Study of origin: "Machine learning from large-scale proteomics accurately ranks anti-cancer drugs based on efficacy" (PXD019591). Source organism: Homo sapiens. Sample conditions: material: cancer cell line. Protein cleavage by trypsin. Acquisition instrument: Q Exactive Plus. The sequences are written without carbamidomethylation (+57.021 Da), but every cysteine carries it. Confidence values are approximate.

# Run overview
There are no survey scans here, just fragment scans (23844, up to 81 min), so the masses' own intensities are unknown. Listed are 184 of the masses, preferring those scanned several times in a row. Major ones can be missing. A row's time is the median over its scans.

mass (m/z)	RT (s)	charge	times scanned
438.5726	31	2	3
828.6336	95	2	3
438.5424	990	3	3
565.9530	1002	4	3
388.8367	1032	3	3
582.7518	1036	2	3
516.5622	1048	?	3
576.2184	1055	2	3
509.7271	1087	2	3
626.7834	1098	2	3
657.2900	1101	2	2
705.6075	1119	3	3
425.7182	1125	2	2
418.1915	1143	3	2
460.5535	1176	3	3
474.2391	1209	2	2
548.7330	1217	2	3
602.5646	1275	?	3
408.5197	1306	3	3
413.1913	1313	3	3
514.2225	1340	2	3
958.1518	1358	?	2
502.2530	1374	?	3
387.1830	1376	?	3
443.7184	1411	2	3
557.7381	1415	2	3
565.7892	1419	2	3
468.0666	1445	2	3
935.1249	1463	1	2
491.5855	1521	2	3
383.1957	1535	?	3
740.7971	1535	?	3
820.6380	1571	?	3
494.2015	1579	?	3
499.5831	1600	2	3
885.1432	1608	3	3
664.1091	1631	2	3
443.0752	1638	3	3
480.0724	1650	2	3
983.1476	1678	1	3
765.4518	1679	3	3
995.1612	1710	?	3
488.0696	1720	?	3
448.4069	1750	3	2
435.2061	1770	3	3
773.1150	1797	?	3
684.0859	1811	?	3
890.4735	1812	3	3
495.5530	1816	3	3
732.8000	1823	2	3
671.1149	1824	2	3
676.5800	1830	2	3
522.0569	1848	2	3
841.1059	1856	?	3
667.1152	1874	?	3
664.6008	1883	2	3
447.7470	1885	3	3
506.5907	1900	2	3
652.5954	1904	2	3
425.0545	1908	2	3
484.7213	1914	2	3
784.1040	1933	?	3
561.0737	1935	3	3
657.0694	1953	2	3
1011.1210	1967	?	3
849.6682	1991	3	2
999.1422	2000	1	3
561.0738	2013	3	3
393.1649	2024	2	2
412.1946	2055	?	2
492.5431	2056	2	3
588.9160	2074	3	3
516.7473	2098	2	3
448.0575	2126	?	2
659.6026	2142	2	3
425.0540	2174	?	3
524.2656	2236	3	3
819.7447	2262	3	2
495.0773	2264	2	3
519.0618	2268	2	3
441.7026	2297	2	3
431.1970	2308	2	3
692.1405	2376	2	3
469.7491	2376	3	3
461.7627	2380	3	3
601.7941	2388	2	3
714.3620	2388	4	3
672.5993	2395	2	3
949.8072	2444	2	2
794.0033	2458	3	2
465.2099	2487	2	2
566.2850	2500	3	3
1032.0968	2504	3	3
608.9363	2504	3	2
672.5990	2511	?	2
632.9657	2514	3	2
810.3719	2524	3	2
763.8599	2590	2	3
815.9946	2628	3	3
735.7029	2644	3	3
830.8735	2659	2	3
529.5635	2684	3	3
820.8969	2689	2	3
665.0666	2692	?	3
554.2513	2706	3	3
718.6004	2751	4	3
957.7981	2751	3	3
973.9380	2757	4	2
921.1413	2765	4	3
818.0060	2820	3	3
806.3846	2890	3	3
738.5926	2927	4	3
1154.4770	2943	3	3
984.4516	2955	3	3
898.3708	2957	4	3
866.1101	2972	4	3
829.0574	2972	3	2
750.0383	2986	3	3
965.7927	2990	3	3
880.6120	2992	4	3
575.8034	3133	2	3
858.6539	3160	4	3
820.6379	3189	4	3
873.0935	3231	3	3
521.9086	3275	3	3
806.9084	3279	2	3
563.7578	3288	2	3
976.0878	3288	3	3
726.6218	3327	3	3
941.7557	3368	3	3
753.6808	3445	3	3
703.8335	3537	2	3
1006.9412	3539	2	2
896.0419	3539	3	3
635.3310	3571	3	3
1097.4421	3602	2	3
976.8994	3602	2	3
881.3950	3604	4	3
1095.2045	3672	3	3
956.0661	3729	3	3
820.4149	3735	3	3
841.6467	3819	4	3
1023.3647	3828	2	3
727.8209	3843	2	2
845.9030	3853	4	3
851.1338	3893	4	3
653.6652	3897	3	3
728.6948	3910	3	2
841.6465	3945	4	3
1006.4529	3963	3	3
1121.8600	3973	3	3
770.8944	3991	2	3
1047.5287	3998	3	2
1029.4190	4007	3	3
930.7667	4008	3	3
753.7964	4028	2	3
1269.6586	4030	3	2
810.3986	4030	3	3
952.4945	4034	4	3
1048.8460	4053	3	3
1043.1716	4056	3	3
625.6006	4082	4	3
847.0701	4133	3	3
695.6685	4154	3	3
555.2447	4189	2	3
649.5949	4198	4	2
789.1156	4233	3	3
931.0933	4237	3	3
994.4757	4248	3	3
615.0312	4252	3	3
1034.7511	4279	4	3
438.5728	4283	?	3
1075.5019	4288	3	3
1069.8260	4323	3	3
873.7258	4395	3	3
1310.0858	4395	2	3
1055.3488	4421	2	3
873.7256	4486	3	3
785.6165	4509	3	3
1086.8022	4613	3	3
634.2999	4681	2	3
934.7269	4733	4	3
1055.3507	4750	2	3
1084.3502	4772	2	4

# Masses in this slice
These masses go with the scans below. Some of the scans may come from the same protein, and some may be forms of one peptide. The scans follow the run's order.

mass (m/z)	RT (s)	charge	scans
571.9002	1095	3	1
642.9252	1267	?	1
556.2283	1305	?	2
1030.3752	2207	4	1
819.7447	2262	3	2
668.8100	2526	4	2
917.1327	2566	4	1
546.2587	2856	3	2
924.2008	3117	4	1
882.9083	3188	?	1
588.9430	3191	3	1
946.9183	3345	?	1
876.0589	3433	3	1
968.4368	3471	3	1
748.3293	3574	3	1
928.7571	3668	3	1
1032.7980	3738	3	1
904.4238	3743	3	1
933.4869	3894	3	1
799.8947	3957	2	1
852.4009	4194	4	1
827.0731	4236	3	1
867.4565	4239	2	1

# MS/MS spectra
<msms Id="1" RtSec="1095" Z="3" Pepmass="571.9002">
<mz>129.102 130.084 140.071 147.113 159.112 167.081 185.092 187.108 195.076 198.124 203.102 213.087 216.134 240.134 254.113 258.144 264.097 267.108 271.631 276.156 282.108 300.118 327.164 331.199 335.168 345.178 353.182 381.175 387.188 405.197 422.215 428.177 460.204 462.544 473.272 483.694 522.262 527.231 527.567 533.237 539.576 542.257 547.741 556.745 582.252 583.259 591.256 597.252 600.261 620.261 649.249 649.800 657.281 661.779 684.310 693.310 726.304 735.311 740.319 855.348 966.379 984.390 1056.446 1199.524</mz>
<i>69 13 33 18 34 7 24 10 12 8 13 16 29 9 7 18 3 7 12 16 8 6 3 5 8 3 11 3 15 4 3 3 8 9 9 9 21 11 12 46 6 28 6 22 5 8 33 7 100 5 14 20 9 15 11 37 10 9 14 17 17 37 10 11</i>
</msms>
Assignment: ETSVSKEDT[Phospho]DHEEK
Confidence: 99%
Other contenders: nothing close
From: PC4 and SFRS1-interacting protein (PSIP1, O75475)
Peak labels: 129.102 (y1-H2O), 130.084 (y1-NH3), 147.113 (y1), 159.112 (SV-CO internal), 187.108 (SV internal), 198.124 (SK-H2O internal), 203.102 (y3(2+)), 213.087 (b2-H2O), 216.134 (SK internal), 258.144 (y2-H2O), 267.108 (HE internal), 271.631 (y4(2+)), 276.156 (y2), 300.118 (b3-H2O), 327.164 (SKE-H2O internal), 345.178 (SKE internal), 387.188 (y3-H2O), 405.197 (y3), 428.177 (y7-H3PO4(2+)), 460.204 (SKED internal), 542.257 (y4), 556.745 (y9-H3PO4(2+)), 600.261 (y10-H3PO4(2+)), 649.249 (y10(2+)), 649.800 (y11-H3PO4(2+)), 657.281 (y5), 693.310 (y12-H3PO4(2+)), 735.311 (b13-H3PO4(2+)), 740.319 (y6-H3PO4), 855.348 (y7-H3PO4), 984.390 (y8-H3PO4), 1199.524 (y10-H3PO4)

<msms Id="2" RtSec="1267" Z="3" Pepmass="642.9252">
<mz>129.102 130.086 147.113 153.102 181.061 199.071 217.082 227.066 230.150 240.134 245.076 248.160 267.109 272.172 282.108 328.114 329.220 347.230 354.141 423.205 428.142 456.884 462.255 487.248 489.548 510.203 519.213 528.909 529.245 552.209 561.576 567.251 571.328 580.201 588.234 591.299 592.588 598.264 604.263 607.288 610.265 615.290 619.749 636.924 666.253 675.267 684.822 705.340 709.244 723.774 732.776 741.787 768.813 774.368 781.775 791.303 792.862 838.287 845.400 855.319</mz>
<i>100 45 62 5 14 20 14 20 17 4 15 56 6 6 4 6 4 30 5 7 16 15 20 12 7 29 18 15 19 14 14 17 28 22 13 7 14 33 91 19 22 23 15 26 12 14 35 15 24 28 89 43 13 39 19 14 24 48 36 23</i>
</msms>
Assignment: EDTDHEEKAS[Phospho]NEDVTK
Confidence: 99%
Other contenders: nothing close
From: PC4 and SFRS1-interacting protein (PSIP1, O75475)
Peak labels: 129.102 (y1-H2O), 130.086 (y1-NH3), 147.113 (y1), 217.082 (a2), 227.066 (b2-H2O), 230.150 (y2-H2O), 245.076 (b2), 248.160 (y2), 267.109 (HE internal), 328.114 (b3-H2O), 329.220 (y3-H2O), 347.230 (y3), 354.141 (TDH internal), 423.205 (y8-H3PO4(2+)), 462.255 (y4), 487.248 (y9-H3PO4(2+)), 519.213 (b9-H2O(2+)), 580.201 (b5-H2O), 591.299 (y5), 610.265 (prec-H3PO4(3+)), 619.749 (b11-H3PO4(2+)), 636.924 (prec-H2O(3+)), 684.822 (y12-H3PO4(2+)), 705.340 (y6), 709.244 (b6-H2O), 741.787 (b13-H3PO4(2+)), 774.368 (y7-H3PO4), 792.862 (y14-H3PO4(2+)), 838.287 (b7-H2O), 845.400 (y8-H3PO4), 855.319 (y7-NH3)

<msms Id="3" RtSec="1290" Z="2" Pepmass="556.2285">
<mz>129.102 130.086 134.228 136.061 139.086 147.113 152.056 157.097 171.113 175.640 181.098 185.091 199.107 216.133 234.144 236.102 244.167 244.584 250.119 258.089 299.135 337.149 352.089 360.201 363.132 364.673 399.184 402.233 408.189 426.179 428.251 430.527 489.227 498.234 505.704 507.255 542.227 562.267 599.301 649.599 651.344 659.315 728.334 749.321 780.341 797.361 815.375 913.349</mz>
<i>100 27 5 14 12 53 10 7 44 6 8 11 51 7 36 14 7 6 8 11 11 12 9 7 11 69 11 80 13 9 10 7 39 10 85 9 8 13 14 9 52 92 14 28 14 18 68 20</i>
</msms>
Assignment: TPSS[Phospho]PCPASK
Confidence: 98%
Other contenders: nothing close
From: Inner centromere protein (INCENP, Q9NQS7)
Peak labels: 129.102 (y1-H2O), 130.086 (y1-NH3), 147.113 (y1), 157.097 (PS-CO internal), 171.113 (a2), 181.098 (b2-H2O), 185.091 (PS internal), 199.107 (b2), 216.133 (y2-H2O), 234.144 (y2), 258.089 (PC internal), 352.089 (PSS[Phospho] internal), 364.673 (y7-H3PO4(2+)), 402.233 (y4), 408.189 (y8-H3PO4(2+)), 426.179 (PCPA internal), 505.704 (y9(2+)), 562.267 (y5), 659.315 (y6), 728.334 (y7-H3PO4), 780.341 (b8-H3PO4), 815.375 (y8-H3PO4), 913.349 (y8)

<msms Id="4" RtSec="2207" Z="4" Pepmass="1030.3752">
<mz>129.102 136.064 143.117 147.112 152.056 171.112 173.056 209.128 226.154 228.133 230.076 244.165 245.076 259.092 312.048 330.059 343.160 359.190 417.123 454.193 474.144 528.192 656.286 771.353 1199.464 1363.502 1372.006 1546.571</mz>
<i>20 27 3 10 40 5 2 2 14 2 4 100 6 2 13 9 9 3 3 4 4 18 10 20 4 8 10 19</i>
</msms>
Assignment: LGGDEDGYEEEEDENSRQS[Phospho]EDDDS[Phospho]ETEKPEADDPK
Confidence: 10%
Other contenders: LGGDEDGYEEEEDENS[Phospho]RQSEDDDS[Phospho]ETEKPEADDPK 10%; LGGDEDGYEEEEDENS[Phospho]RQS[Phospho]EDDDSETEKPEADDPK 10%; LGGDEDGYEEEEDENSRQS[Phospho]EDDDSET[Phospho]EKPEADDPK 5%
The fragments leave the site open.
From: SAP30-binding protein (SAP30BP, Q9UHR5), if the peptide is right
Peak labels, assuming the first: 129.102 (y1-H2O), 143.117 (a2), 147.112 (y1), 171.112 (b2), 173.056 (GD internal), 226.154 (y2-H2O), 228.133 (b3), 230.076 (GGD internal), 244.165 (y2), 245.076 (DE internal), 259.092 (EE internal), 343.160 (b4), 359.190 (y3), 417.123 (GDED internal), 454.193 (b5-H2O), 528.192 (PEADD internal), 656.286 (y6-H2O), 771.353 (y7)

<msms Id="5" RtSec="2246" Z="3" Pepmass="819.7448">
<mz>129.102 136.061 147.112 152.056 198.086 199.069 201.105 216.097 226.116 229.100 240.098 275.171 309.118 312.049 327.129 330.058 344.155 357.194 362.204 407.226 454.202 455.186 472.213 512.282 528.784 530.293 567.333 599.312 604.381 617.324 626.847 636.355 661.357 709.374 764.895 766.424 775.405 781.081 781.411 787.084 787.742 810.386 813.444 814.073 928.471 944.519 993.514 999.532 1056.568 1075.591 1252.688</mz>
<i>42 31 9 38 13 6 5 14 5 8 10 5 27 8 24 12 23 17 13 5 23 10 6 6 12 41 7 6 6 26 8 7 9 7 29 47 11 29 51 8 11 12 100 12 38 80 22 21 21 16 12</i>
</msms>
Assignment: QSQQPMKPIS[Phospho]PVKDPVSPASQK
Confidence: 99%
Other contenders: nothing close
From: TP53-binding protein 1 (TP53BP1, Q12888)
Peak labels: 129.102 (y1-H2O), 147.112 (y1), 198.086 (b2-H2O), 199.069 (b2-NH3), 201.105 (PM-CO internal), 216.097 (b2), 226.116 (QP internal), 229.100 (PM internal), 275.171 (y2), 327.129 (b3-NH3), 344.155 (b3), 357.194 (PMK internal), 362.204 (y3), 407.226 (y8(2+)), 454.202 (b4-H2O), 455.186 (b4-NH3), 472.213 (b4), 512.282 (y5-H2O), 528.784 (y10(2+)), 530.293 (y5), 567.333 (PMKPI internal), 599.312 (y6-H2O), 617.324 (y6), 626.847 (y12(2+)), 661.357 (y13-H3PO4(2+)), 766.424 (y15-H3PO4(2+)), 787.084 (prec-H3PO4(3+)), 810.386 (b7-H2O), 813.444 (y8), 814.073 (prec-NH3(3+)), 928.471 (y9), 944.519 (y18-H3PO4(2+)), 993.514 (y18(2+)), 999.532 (b19-H3PO4(2+)), 1056.568 (y10), 1252.688 (y12)

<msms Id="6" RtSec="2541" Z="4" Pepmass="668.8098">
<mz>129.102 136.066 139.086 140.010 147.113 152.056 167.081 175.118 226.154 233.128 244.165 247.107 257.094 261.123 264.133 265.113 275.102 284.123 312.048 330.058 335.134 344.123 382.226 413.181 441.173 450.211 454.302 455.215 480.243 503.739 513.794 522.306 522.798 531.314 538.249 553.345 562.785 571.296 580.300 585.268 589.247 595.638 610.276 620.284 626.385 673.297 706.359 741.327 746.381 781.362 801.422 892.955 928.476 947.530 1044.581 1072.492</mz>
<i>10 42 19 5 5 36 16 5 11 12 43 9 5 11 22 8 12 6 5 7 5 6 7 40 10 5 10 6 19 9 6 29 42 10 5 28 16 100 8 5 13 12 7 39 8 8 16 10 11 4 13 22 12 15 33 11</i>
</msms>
Assignment: EYS[Phospho]PPYAPSHQQYPPSHATPLPK
Confidence: 50%
Other contenders: EYSPPY[Phospho]APSHQQYPPSHATPLPK 35%; EY[Phospho]SPPYAPSHQQYPPSHATPLPK 5%
The fragments leave the site open.
From: Zinc finger CCCH domain-containing protein 4 (ZC3H4, Q9UPT8)
Peak labels, assuming the first: 129.102 (y1-H2O), 147.113 (y1), 226.154 (y2-H2O), 244.165 (y2), 275.102 (b2-H2O), 382.226 (y7(2+)), 450.211 (PSHQ internal), 454.302 (y4), 513.794 (y10-H2O(2+)), 522.798 (y10(2+)), 595.638 (y16(3+)), 626.385 (y6), 741.327 (PSHQQY internal), 892.955 (y16(2+)), 928.476 (y17(2+)), 947.530 (y9), 1044.581 (y10)

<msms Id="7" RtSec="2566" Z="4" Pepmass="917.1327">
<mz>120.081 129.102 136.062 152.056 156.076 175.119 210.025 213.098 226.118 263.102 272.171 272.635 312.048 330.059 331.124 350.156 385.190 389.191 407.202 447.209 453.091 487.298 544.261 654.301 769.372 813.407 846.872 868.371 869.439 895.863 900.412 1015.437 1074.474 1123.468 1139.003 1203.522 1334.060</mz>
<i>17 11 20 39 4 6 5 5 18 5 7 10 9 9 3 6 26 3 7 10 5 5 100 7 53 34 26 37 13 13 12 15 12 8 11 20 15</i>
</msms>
Assignment: GSGEKPVSAPGDDTESLHS[Phospho]QGEEEFDMPQPPHGH
Confidence: 35%
Other contenders: GSGEKPVSAPGDDTES[Phospho]LHSQGEEEFDMPQPPHGH 35%; GSGEKPVSAPGDDT[Phospho]ESLHSQGEEEFDMPQPPHGH 20%
The fragments leave the site open.
From: TP53-binding protein 1 (TP53BP1, Q12888)
Peak labels, assuming the first: 120.081 (imm F), 156.076 (y1), 213.098 (y2), 226.118 (PQ internal), 263.102 (FD internal), 272.635 (y5(2+)), 331.124 (b4), 350.156 (y3), 385.190 (y7(2+)), 389.191 (PPHG internal), 447.209 (y4), 544.261 (y5), 769.372 (y7), 813.407 (b9), 900.412 (y8), 1015.437 (y9), 1074.474 (b22-H3PO4(2+)), 1123.468 (b22(2+)), 1139.003 (b23-H3PO4(2+))

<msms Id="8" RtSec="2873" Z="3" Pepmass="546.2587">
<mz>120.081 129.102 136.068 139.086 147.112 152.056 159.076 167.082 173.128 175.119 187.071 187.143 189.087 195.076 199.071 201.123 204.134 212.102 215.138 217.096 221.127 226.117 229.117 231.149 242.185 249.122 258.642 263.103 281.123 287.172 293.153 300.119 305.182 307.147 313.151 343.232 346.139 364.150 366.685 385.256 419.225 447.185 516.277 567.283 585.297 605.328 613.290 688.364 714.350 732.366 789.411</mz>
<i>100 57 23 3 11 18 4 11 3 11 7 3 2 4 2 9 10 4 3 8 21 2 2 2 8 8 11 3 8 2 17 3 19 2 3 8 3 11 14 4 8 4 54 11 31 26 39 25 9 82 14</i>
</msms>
Assignment: KLTFDTTFS[Phospho]PNTGK
Confidence: 99%
Other contenders: nothing close
From: Non-selective voltage-gated ion channel VDAC2 (VDAC2, P45880)
Peak labels: 120.081 (imm F), 129.102 (y1-H2O), 147.112 (y1), 159.076 (TG internal), 187.143 (LT-CO internal), 204.134 (y2), 212.102 (PN internal), 215.138 (LT internal), 221.127 (TF-CO internal), 242.185 (b2), 249.122 (TF internal), 258.642 (y5(2+)), 263.103 (FD internal), 287.172 (y3-H2O), 293.153 (y6-H3PO4(2+)), 305.182 (y3), 313.151 (PNT internal), 343.232 (b3), 346.139 (TFD-H2O internal), 364.150 (TFD internal), 366.685 (y7-H3PO4(2+)), 419.225 (y4), 516.277 (y5), 585.297 (y6-H3PO4), 605.328 (b5), 688.364 (b6-H2O), 732.366 (y7-H3PO4), 789.411 (b7-H2O)

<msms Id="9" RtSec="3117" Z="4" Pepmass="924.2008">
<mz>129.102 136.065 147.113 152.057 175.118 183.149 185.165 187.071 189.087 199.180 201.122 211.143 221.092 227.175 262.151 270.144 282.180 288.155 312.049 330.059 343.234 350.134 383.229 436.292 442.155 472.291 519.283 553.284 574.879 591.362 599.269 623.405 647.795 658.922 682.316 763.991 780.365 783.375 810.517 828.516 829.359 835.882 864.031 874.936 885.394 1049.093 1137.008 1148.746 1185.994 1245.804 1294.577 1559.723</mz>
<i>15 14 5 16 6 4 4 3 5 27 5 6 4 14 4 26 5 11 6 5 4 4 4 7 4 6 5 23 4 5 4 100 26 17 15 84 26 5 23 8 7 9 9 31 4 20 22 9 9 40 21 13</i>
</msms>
Assignment: ILSS[Phospho]MGNDDKSSIAGS[Phospho]EDAEPLAPPIKPIKPVTR
Confidence: 20%
Other contenders: ILS[Phospho]SMGNDDKSSIAGS[Phospho]EDAEPLAPPIKPIKPVTR 20%; ILSSMGNDDKSS[Phospho]IAGS[Phospho]EDAEPLAPPIKPIKPVTR 20%; ILSSMGNDDKS[Phospho]SIAGS[Phospho]EDAEPLAPPIKPIKPVTR 15%
The fragments leave the site open.
From: Histone-lysine N-methyltransferase 2A (KMT2A, Q03164), if the peptide is right
Peak labels, assuming the first: 175.118 (y1), 183.149 (PL-CO internal), 187.071 (DA internal), 199.180 (a2), 201.122 (LS internal), 211.143 (PL internal), 227.175 (b2), 270.144 (SSI-H2O internal), 282.180 (PLA internal), 288.155 (SSI internal), 383.229 (b4-H3PO4), 436.292 (PPIK internal), 472.291 (y4), 574.879 (y10(2+)), 623.405 (y11(2+)), 658.922 (y12(2+)), 763.991 (y14(2+)), 810.517 (y7), 828.516 (y15(2+)), 864.031 (y16(2+)), 1049.093 (y20-H3PO4(2+)), 1148.746 (y10), 1245.804 (y11)

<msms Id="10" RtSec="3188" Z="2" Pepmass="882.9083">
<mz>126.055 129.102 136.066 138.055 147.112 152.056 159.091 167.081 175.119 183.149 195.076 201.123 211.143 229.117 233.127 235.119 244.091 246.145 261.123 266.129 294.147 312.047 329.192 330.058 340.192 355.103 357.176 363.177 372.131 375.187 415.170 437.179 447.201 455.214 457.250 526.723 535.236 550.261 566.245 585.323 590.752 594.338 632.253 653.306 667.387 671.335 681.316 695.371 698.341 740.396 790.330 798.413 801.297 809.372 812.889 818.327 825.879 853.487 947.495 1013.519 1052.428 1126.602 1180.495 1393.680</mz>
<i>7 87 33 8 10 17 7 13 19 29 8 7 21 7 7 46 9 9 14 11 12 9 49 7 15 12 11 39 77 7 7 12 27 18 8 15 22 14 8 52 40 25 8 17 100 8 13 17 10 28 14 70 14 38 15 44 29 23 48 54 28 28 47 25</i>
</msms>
Assignment: KY[Phospho]PYWPHQPIENL
Confidence: 99%
Other contenders: nothing close
From: ATP synthase peripheral stalk subunit d, mitochondrial (ATP5PD, O75947)
Peak labels: 159.091 (imm W), 229.117 (y2-NH3), 246.145 (y2), 355.103 (b2-NH3), 357.176 (y3-H2O), 363.177 (PHQ internal), 372.131 (b2), 375.187 (y3), 447.201 (PYW internal), 526.723 (b7(2+)), 585.323 (y5), 590.752 (b8(2+)), 632.253 (b4), 681.316 (PYWPH internal), 695.371 (y6-H2O), 790.330 (a5), 801.297 (b5-NH3), 809.372 (PYWPHQ internal), 818.327 (b5), 947.495 (y8), 1052.428 (b7), 1180.495 (b8), 1393.680 (y11)

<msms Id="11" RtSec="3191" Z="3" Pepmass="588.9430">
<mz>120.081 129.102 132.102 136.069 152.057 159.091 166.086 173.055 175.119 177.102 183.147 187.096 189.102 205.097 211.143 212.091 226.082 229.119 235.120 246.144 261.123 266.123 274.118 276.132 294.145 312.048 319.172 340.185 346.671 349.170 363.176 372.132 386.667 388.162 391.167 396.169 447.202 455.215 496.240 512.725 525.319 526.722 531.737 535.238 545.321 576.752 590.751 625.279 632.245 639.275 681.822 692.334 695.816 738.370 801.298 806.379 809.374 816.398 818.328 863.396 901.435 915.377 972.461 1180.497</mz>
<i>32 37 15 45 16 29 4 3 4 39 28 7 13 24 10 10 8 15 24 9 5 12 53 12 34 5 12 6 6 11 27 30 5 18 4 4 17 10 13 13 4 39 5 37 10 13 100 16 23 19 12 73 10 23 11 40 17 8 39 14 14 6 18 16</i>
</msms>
Same neutral mass as scan 10, in a different charge state and at about the same time. Shared peaks include that scan's b2, b4, b5, b7(2+), b8, b8(2+) and y2.
Assignment: KY[Phospho]PYWPHQPIENL
Confidence: 95%
Other contenders: nothing close
From: ATP synthase peripheral stalk subunit d, mitochondrial (ATP5PD, O75947)
Peak labels: 132.102 (y1), 159.091 (imm W), 229.119 (y2-NH3), 246.144 (y2), 340.185 (PIE internal), 363.176 (PHQ internal), 372.132 (b2), 447.202 (PYW internal), 526.722 (b7(2+)), 590.751 (b8(2+)), 632.245 (b4), 639.275 (b9(2+)), 695.816 (b10(2+)), 801.298 (b5-NH3), 809.374 (PYWPHQ internal), 818.328 (b5), 915.377 (b6), 1180.497 (b8)

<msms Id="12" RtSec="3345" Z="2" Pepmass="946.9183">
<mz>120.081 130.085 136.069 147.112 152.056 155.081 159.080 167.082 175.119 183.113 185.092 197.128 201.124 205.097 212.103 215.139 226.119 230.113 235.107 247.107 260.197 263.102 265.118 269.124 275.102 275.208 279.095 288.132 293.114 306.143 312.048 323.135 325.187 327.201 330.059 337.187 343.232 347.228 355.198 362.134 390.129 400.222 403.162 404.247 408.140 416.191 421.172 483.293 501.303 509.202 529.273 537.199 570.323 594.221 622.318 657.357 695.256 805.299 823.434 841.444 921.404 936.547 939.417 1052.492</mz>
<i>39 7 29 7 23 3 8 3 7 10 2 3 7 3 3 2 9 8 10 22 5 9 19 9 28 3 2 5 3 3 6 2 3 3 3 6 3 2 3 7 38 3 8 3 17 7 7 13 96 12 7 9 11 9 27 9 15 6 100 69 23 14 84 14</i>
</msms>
Assignment: EYDFGTQLPSSS[Phospho]PGSLK
Confidence: 90%
Other contenders: EYDFGTQLPSS[Phospho]SPGSLK 5%
The fragments leave the site open.
From: E3 ubiquitin-protein ligase RNF220 (RNF220, Q5VTB9)
Peak labels, assuming the first: 120.081 (imm F), 130.085 (y1-NH3), 147.112 (y1), 155.081 (PG internal), 167.082 (PS-H2O internal), 183.113 (SL-H2O internal), 185.092 (PS internal), 201.124 (SL internal), 205.097 (FG internal), 212.103 (TQ-H2O internal), 230.113 (TQ internal), 235.107 (DF-CO internal), 260.197 (y2), 263.102 (DF internal), 265.118 (a2), 275.102 (b2-H2O), 279.095 (YD internal), 288.132 (FGT-H2O internal), 293.114 (b2), 306.143 (FGT internal), 347.228 (y3), 355.198 (PGSL internal), 390.129 (b3-H2O), 400.222 (GTQL internal), 404.247 (y4), 408.140 (b3), 421.172 (DFGT internal), 483.293 (y5-H2O), 501.303 (y5), 537.199 (b4-H2O), 570.323 (y6-H3PO4), 594.221 (b5-H2O), 657.357 (y7-H3PO4), 841.444 (y9-H3PO4), 921.404 (y9-H2O), 939.417 (y9), 1052.492 (y10)

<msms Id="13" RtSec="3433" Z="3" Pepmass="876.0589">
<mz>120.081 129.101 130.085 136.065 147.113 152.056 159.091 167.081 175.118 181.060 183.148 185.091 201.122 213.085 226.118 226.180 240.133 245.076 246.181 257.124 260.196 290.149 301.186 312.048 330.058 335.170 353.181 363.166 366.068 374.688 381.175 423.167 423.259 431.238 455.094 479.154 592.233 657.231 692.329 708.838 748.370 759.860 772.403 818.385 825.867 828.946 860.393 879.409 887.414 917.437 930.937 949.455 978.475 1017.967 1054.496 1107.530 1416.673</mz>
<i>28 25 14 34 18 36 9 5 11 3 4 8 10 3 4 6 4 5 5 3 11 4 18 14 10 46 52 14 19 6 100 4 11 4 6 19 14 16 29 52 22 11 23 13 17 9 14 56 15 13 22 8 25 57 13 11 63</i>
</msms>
Assignment: [Gln->pyro-Glu]-QSS[Phospho]LLSSSGAQTPGAHHFMSEYLK
Confidence: 65%
Other contenders: [Gln->pyro-Glu]-QS[Phospho]SLLSSSGAQTPGAHHFMSEYLK 25%
The fragments leave the site open.
From: Mediator of RNA polymerase II transcription subunit 26 (MED26, O95402)
Peak labels, assuming the first: 120.081 (imm F), 129.101 (y1-H2O), 130.085 (y1-NH3), 147.113 (y1), 181.060 (b2-H2O), 201.122 (LS internal), 226.118 (PGA internal), 257.124 (GAQ internal), 260.196 (y2), 366.068 (b3), 381.175 (b4-H3PO4), 423.259 (y3), 479.154 (b4), 592.233 (b5), 708.838 (y12(2+)), 887.414 (y16(2+)), 917.437 (y7), 930.937 (y17(2+)), 1017.967 (y19(2+)), 1054.496 (y8), 1416.673 (y12)

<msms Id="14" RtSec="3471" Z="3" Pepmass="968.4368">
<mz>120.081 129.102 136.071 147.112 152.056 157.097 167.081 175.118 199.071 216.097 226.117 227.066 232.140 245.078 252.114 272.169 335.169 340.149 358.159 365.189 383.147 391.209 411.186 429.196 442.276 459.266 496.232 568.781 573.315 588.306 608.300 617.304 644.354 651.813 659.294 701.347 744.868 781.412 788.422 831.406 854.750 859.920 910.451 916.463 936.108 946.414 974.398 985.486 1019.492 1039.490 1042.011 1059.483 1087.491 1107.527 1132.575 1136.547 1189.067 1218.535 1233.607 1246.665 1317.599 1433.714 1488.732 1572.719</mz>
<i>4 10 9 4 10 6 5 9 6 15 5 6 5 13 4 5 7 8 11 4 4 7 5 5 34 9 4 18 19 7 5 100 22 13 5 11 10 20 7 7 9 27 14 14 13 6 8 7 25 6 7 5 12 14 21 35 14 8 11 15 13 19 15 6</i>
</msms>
Assignment: EDLAYMNHIMVSVS[Phospho]PPEEHAMPIGR
Confidence: 99%
Other contenders: nothing close
From: Transcription factor ETV6 (ETV6, P41212)
Peak labels: 175.118 (y1), 227.066 (b2-H2O), 232.140 (y2), 245.078 (b2), 340.149 (b3-H2O), 358.159 (b3), 365.189 (NHI internal), 383.147 (MNH internal), 391.209 (y7(2+)), 411.186 (b4-H2O), 429.196 (b4), 442.276 (y4), 496.232 (MNHI internal), 568.781 (y10(2+)), 573.315 (y5), 608.300 (y11-H2O(2+)), 617.304 (y11(2+)), 644.354 (y6), 651.813 (y12-H3PO4(2+)), 659.294 (b11(2+)), 701.347 (y13-H3PO4(2+)), 744.868 (y14-H3PO4(2+)), 781.412 (y7), 859.920 (y16-H3PO4(2+)), 910.451 (y8), 916.463 (y17-H3PO4(2+)), 974.398 (b8), 1039.490 (y9), 1042.011 (y19-H3PO4(2+)), 1059.483 (a9), 1087.491 (b9), 1107.527 (y20-H3PO4(2+)), 1136.547 (y10), 1189.067 (y21-H3PO4(2+)), 1218.535 (b10), 1233.607 (y11), 1317.599 (b11), 1488.732 (y14-H3PO4), 1572.719 (b14-H3PO4)

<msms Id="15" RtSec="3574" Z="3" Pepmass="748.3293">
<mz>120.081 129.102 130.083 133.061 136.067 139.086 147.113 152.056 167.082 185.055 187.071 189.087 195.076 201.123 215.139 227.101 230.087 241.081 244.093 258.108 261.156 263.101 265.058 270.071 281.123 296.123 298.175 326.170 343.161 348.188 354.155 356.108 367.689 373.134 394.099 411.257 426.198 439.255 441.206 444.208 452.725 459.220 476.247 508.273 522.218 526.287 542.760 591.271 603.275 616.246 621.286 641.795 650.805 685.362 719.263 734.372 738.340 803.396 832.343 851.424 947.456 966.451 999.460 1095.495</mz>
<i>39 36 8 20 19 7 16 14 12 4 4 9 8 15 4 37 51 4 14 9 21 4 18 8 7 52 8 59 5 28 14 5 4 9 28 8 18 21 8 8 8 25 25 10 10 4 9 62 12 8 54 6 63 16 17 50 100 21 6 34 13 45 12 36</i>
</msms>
Assignment: S[Phospho]PEPEVLSTQEDLFDQSNK
Confidence: 99%
Other contenders: nothing close
From: TP53-binding protein 1 (TP53BP1, Q12888)
Peak labels: 120.081 (imm F), 129.102 (y1-H2O), 147.113 (y1), 167.082 (b2-H3PO4), 189.087 (ST internal), 201.123 (LS internal), 227.101 (PE internal), 244.093 (DQ internal), 258.108 (QE internal), 261.156 (y2), 263.101 (FD internal), 265.058 (b2), 296.123 (b3-H3PO4), 326.170 (PEV internal), 348.188 (y3), 373.134 (QED internal), 394.099 (b3), 439.255 (PEVL internal), 459.220 (y4-NH3), 476.247 (y4), 522.218 (b5-H3PO4), 526.287 (PEVLS internal), 591.271 (y5), 603.275 (y10-H2O(2+)), 621.286 (b6-H3PO4), 719.263 (b6), 734.372 (b7-H3PO4), 738.340 (y6), 803.396 (y14-H2O(2+)), 832.343 (b7), 851.424 (y7), 966.451 (y8), 1095.495 (y9)

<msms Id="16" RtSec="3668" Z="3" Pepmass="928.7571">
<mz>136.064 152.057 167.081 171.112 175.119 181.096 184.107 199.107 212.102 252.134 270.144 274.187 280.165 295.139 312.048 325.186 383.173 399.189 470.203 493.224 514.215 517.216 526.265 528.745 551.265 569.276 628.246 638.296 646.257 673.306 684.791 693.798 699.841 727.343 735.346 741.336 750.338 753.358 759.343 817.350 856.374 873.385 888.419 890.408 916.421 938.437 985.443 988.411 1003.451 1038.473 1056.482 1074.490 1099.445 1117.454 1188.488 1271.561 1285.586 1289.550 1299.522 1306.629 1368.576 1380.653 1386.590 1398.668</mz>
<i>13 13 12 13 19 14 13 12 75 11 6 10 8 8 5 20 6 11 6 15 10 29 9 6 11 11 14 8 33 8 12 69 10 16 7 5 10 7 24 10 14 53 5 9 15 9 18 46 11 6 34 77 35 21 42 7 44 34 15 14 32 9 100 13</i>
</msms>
Assignment: YPSPPMGSVSAPNLPTAEDNLEY[Phospho]VR
Confidence: 99%
Other contenders: nothing close
From: Crk-like protein (CRKL, P46109)
Peak labels: 171.112 (PT-CO internal), 175.119 (y1), 181.096 (PT-H2O internal), 184.107 (PN-CO internal), 199.107 (PT internal), 212.102 (PN internal), 252.134 (PTA-H2O internal), 270.144 (PTA internal), 274.187 (y2), 325.186 (PNL internal), 383.173 (PPMG internal), 399.189 (PTAE internal), 470.203 (PPMGS internal), 514.215 (PTAED internal), 517.216 (y3), 569.276 (PPMGSV internal), 628.246 (y4-H2O), 646.257 (y4), 673.306 (b6), 684.791 (y11-H2O(2+)), 693.798 (y11(2+)), 741.336 (y5-H2O), 750.338 (y12(2+)), 759.343 (y5), 817.350 (b8), 873.385 (y6), 916.421 (b9), 985.443 (b10-H2O), 988.411 (y7), 1003.451 (b10), 1056.482 (y19(2+)), 1074.490 (b11), 1099.445 (y8-H2O), 1117.454 (y8), 1188.488 (y9), 1285.586 (b13), 1368.576 (y11-H2O), 1380.653 (b14-H2O), 1386.590 (y11), 1398.668 (b14)

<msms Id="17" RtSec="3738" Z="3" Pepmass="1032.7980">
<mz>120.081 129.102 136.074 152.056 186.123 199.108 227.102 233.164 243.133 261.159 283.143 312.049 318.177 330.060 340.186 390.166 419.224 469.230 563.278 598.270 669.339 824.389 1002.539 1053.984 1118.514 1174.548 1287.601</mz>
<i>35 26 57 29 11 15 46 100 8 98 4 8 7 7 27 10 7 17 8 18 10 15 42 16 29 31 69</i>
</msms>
Assignment: IFYPEIEEVQALDDTERGS[Phospho]GGFGSTGKN
Confidence: 55%
Other contenders: IFYPEIEEVQALDDT[Phospho]ERGSGGFGSTGKN 35%
The fragments leave the site open.
From: Deoxyuridine 5'-triphosphate nucleotidohydrolase, mitochondrial (DUT, P33316)
Peak labels, assuming the first: 120.081 (imm F), 136.074 (imm Y), 186.123 (GK internal), 199.108 (PE-CO internal), 227.102 (PE internal), 233.164 (a2), 243.133 (EI internal), 261.159 (b2), 318.177 (y3), 340.186 (PEI internal), 390.166 (YPE internal), 419.224 (y4), 469.230 (PEIE internal), 563.278 (y6), 598.270 (PEIEE internal), 824.389 (y9), 1053.984 (y21-H3PO4(2+)), 1118.514 (y22-H3PO4(2+))

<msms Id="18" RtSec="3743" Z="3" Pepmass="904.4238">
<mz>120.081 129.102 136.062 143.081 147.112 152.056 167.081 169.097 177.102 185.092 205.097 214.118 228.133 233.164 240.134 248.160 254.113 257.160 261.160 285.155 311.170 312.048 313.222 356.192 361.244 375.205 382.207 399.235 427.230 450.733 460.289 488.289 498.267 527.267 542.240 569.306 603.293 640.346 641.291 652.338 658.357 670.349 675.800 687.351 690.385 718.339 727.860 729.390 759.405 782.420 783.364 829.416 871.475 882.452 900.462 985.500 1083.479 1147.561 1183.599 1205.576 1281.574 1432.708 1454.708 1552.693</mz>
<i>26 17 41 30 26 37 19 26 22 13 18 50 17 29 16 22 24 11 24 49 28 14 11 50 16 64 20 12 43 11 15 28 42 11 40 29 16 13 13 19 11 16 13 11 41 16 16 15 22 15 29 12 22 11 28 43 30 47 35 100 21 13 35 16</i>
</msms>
Assignment: AAAAAAAATM[Oxidation]ALAAPSSPTPES[Phospho]PTM[Oxidation]LTK
Confidence: 25%
Other contenders: AAAAAAAATM[Oxidation]ALAAPSS[Phospho]PTPESPTM[Oxidation]LTK 20%; AAAAAAAATM[Oxidation]ALAAPSSPT[Phospho]PESPTM[Oxidation]LTK 15%; AAAAAAAATM[Oxidation]ALAAP[Oxidation]S[Phospho]SPTPESPTMLTK 15%
The fragments leave the site open.
From: Inner centromere protein (INCENP, Q9NQS7), if the peptide is right
Peak labels, assuming the first: 129.102 (y1-H2O), 143.081 (b2), 147.112 (y1), 214.118 (b3), 240.134 (AAP internal), 248.160 (y2), 257.160 (a4), 285.155 (b4), 356.192 (b5), 361.244 (y3), 399.235 (a6), 427.230 (b6), 498.267 (b7), 569.306 (b8), 652.338 (b9-H2O), 670.349 (b9)

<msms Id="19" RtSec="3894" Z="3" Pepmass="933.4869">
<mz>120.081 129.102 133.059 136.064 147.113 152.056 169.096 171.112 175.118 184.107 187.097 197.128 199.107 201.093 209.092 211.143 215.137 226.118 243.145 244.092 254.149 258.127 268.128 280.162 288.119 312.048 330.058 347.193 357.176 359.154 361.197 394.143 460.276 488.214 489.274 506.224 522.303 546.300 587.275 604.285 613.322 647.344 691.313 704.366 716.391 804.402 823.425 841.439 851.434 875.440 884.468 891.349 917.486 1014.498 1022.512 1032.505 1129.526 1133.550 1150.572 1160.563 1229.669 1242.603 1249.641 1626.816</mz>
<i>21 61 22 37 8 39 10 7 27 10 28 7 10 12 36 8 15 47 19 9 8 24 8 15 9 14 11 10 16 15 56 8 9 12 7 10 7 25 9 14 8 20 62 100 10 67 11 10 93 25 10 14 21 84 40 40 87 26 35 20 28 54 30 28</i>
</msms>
Assignment: NKPLS[Phospho]PIKLTPTSVLDYFGTGSVQR
Confidence: 75%
Other contenders: NKPLSPIKLT[Phospho]PTSVLDYFGTGSVQR 20%
The fragments leave the site open.
From: Replication factor C subunit 1 (RFC1, P35251)
Peak labels, assuming the first: 120.081 (imm F), 171.112 (TP-CO internal), 175.118 (y1), 197.128 (LT-H2O internal), 199.107 (TP internal), 211.143 (PL internal), 215.137 (LT internal), 226.118 (b2-NH3), 243.145 (b2), 489.274 (y4), 522.303 (b5-H3PO4), 546.300 (y5), 613.322 (PTSVLD internal), 647.344 (y6), 704.366 (y7), 851.434 (y8), 884.468 (b16-NH3(2+)), 1014.498 (y9), 1129.526 (y10), 1229.669 (y23-H3PO4(2+)), 1242.603 (y11), 1626.816 (y15)

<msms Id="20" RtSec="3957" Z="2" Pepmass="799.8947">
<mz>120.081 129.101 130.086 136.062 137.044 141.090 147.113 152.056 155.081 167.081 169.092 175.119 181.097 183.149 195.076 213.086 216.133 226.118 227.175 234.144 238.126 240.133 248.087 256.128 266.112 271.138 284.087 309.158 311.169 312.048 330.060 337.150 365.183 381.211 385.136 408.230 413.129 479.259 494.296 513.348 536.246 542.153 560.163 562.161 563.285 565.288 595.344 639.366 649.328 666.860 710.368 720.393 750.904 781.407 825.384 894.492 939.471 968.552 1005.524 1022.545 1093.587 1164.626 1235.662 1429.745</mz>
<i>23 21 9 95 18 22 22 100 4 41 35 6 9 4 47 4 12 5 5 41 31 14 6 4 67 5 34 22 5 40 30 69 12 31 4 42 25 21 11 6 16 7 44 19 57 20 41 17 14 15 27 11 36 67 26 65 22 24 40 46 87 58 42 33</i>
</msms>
Assignment: VS[Phospho]PAAAQLADTLFSK
Confidence: 99%
Other contenders: nothing close
From: Histone-lysine N-methyltransferase 2D (KMT2D, O14686)
Peak labels: 120.081 (imm F), 129.101 (y1-H2O), 130.086 (y1-NH3), 147.113 (y1), 216.133 (y2-H2O), 234.144 (y2), 240.133 (PAA internal), 271.138 (AAQ internal), 311.169 (PAAA internal), 381.211 (y3), 479.259 (b6-H3PO4), 494.296 (y4), 595.344 (y5), 666.860 (y13(2+)), 710.368 (y6), 750.904 (prec-H3PO4(2+)), 781.407 (y7), 894.492 (y8), 1005.524 (y9-NH3), 1022.545 (y9), 1093.587 (y10), 1164.626 (y11), 1235.662 (y12)

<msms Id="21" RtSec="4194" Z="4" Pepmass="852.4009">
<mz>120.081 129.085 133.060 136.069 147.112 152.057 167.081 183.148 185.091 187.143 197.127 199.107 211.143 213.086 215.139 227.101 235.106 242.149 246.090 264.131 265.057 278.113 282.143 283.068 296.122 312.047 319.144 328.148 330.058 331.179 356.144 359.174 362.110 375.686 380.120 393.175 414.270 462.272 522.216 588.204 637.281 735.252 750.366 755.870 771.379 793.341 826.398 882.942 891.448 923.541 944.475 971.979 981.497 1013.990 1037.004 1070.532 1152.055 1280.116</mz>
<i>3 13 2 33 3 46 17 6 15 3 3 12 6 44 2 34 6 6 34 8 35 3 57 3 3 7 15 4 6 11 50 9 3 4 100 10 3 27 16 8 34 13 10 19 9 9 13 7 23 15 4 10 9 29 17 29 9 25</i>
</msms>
Assignment: GGMIQTAEQYQFLHHTLALYAGQLPEEPS[Phospho]P
Confidence: 90%
Other contenders: nothing close
From: Tyrosine-protein phosphatase non-receptor type 7 (PTPN7, P35236)
Peak labels: 120.081 (imm F), 183.148 (LP-CO internal), 185.091 (y2-H3PO4), 187.143 (TL-CO internal), 197.127 (TL-H2O internal), 199.107 (PE-CO internal), 211.143 (LP internal), 215.139 (TL internal), 227.101 (PE internal), 235.106 (YA internal), 242.149 (IQ internal), 246.090 (b3), 265.057 (y2-H2O), 282.143 (y3-H3PO4), 283.068 (y2), 331.179 (a4), 356.144 (PEE internal), 359.174 (b4), 362.110 (y3-H2O), 380.120 (y3), 637.281 (y6-H3PO4), 735.252 (y6), 750.366 (y7-H3PO4), 891.448 (b24(3+)), 1013.990 (b18(2+)), 1070.532 (b19(2+)), 1152.055 (b20(2+)), 1280.116 (b23(2+))

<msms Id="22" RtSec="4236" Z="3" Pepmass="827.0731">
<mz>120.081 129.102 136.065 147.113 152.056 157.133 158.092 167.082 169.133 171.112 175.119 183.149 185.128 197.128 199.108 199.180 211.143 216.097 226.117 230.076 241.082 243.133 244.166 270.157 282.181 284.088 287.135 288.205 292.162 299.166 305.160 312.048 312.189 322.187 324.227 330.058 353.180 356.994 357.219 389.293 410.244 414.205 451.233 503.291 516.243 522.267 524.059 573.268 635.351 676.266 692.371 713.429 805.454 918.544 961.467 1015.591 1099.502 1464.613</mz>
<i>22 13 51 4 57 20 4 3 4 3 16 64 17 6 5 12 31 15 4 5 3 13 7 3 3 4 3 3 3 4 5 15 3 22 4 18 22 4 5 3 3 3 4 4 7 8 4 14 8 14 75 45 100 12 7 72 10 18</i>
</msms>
Assignment: IANDNSLNHEY[Phospho]LPILGLAEFR
Confidence: 75%
Other contenders: IANDNS[Phospho]LNHEYLPILGLAEFR 25%
The fragments leave the site open.
From: Aspartate aminotransferase, cytoplasmic (GOT1, P17174)
Peak labels, assuming the first: 120.081 (imm F), 157.133 (a2), 158.092 (y1-NH3), 171.112 (LG internal), 175.119 (y1), 183.149 (LP-CO internal), 185.128 (b2), 211.143 (LP internal), 226.117 (y3(2+)), 230.076 (ND internal), 305.160 (y2-NH3), 322.187 (y2), 324.227 (LPI internal), 451.233 (y3), 522.267 (y4), 635.351 (y5), 676.266 (b11(2+)), 692.371 (y6), 805.454 (y7), 918.544 (y8), 1015.591 (y9), 1464.613 (b12)

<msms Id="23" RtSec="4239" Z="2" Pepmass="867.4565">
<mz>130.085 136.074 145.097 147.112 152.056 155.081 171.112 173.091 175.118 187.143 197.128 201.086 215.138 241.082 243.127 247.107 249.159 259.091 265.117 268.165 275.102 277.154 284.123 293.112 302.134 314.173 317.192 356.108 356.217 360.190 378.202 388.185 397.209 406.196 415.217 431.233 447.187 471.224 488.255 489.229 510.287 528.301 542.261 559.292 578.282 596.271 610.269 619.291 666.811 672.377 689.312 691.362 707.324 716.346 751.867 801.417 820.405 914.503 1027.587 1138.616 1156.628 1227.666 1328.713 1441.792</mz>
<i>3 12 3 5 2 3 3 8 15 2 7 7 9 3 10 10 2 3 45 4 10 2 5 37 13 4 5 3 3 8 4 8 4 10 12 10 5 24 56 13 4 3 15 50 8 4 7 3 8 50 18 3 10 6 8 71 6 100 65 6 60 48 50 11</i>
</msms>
Assignment: EYLTAEILELAGNAAR
Confidence: 99%
Other contenders: nothing close
From: Histone H2A type 1-D (H2AC7, P20671) (or a close relative)
Peak labels: 136.074 (imm Y), 145.097 (TA-CO internal), 155.081 (TA-H2O internal), 173.091 (TA internal), 175.118 (y1), 187.143 (LT-CO internal), 197.128 (LT-H2O internal), 201.086 (AE internal), 215.138 (LT internal), 249.159 (YL-CO internal), 265.117 (a2), 275.102 (b2-H2O), 277.154 (YL internal), 284.123 (TAE-H2O internal), 293.112 (b2), 302.134 (TAE internal), 314.173 (AEI internal), 317.192 (y3), 356.217 (EIL internal), 378.202 (a3), 388.185 (b3-H2O), 406.196 (b3), 415.217 (LTAE internal), 431.233 (y4), 488.255 (y5), 489.229 (b4-H2O), 542.261 (y6-NH3), 559.292 (y6), 578.282 (b5), 672.377 (y7), 689.312 (b6-H2O), 707.324 (b6), 801.417 (y8), 820.405 (b7), 914.503 (y9), 1027.587 (y10), 1138.616 (y11-H2O), 1156.628 (y11), 1227.666 (y12), 1328.713 (y13), 1441.792 (y14)

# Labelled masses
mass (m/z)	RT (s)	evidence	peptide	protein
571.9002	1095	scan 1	ETSVSKEDT[Phospho]DHEEK	PSIP1
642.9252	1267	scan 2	EDTDHEEKAS[Phospho]NEDVTK	PSIP1
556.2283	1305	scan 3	TPSS[Phospho]PCPASK	INCENP
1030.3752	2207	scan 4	LGGDEDGYEEEEDENSRQS[Phospho]EDDDS[Phospho]ETEKPEADDPK (only a guess)	SAP30BP, if the peptide is right
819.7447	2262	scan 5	QSQQPMKPIS[Phospho]PVKDPVSPASQK	TP53BP1
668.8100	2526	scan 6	EYS[Phospho]PPYAPSHQQYPPSHATPLPK (site uncertain)	ZC3H4
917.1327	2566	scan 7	GSGEKPVSAPGDDTESLHS[Phospho]QGEEEFDMPQPPHGH (site uncertain)	TP53BP1
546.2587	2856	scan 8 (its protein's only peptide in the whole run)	KLTFDTTFS[Phospho]PNTGK	VDAC2 (rests on one peptide)
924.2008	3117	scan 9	ILSS[Phospho]MGNDDKSSIAGS[Phospho]EDAEPLAPPIKPIKPVTR (only a guess)	KMT2A, if the peptide is right
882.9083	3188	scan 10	KY[Phospho]PYWPHQPIENL	ATP5PD
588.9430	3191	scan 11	KY[Phospho]PYWPHQPIENL	ATP5PD
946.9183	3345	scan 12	EYDFGTQLPSSS[Phospho]PGSLK (site uncertain)	RNF220
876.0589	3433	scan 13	[Gln->pyro-Glu]-QSS[Phospho]LLSSSGAQTPGAHHFMSEYLK (site uncertain)	MED26
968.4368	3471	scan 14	EDLAYMNHIMVSVS[Phospho]PPEEHAMPIGR	ETV6
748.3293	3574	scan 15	S[Phospho]PEPEVLSTQEDLFDQSNK	TP53BP1
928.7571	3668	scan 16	YPSPPMGSVSAPNLPTAEDNLEY[Phospho]VR	CRKL
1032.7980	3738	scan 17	IFYPEIEEVQALDDTERGS[Phospho]GGFGSTGKN (site uncertain)	DUT
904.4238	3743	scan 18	AAAAAAAATM[Oxidation]ALAAPSSPTPES[Phospho]PTM[Oxidation]LTK (only a guess)	INCENP, if the peptide is right
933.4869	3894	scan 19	NKPLS[Phospho]PIKLTPTSVLDYFGTGSVQR (site uncertain)	RFC1
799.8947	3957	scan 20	VS[Phospho]PAAAQLADTLFSK	KMT2D
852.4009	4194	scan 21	GGMIQTAEQYQFLHHTLALYAGQLPEEPS[Phospho]P	PTPN7
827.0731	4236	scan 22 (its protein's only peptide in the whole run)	IANDNSLNHEY[Phospho]LPILGLAEFR (site uncertain)	GOT1 (rests on one peptide)
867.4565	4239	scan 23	EYLTAEILELAGNAAR	H2AC7 (or a close relative)

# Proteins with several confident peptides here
- Scans 1 and 2: 2 peptides of PC4 and SFRS1-interacting protein (PSIP1, O75475). These scans cover residues 114-135 of its 530 residues.
- Scans 5, 7 and 15: 3 peptides of TP53-binding protein 1 (TP53BP1, Q12888). These scans cover residues 294-312, 1085-1106 and 1201-1234 of its 1972 residues.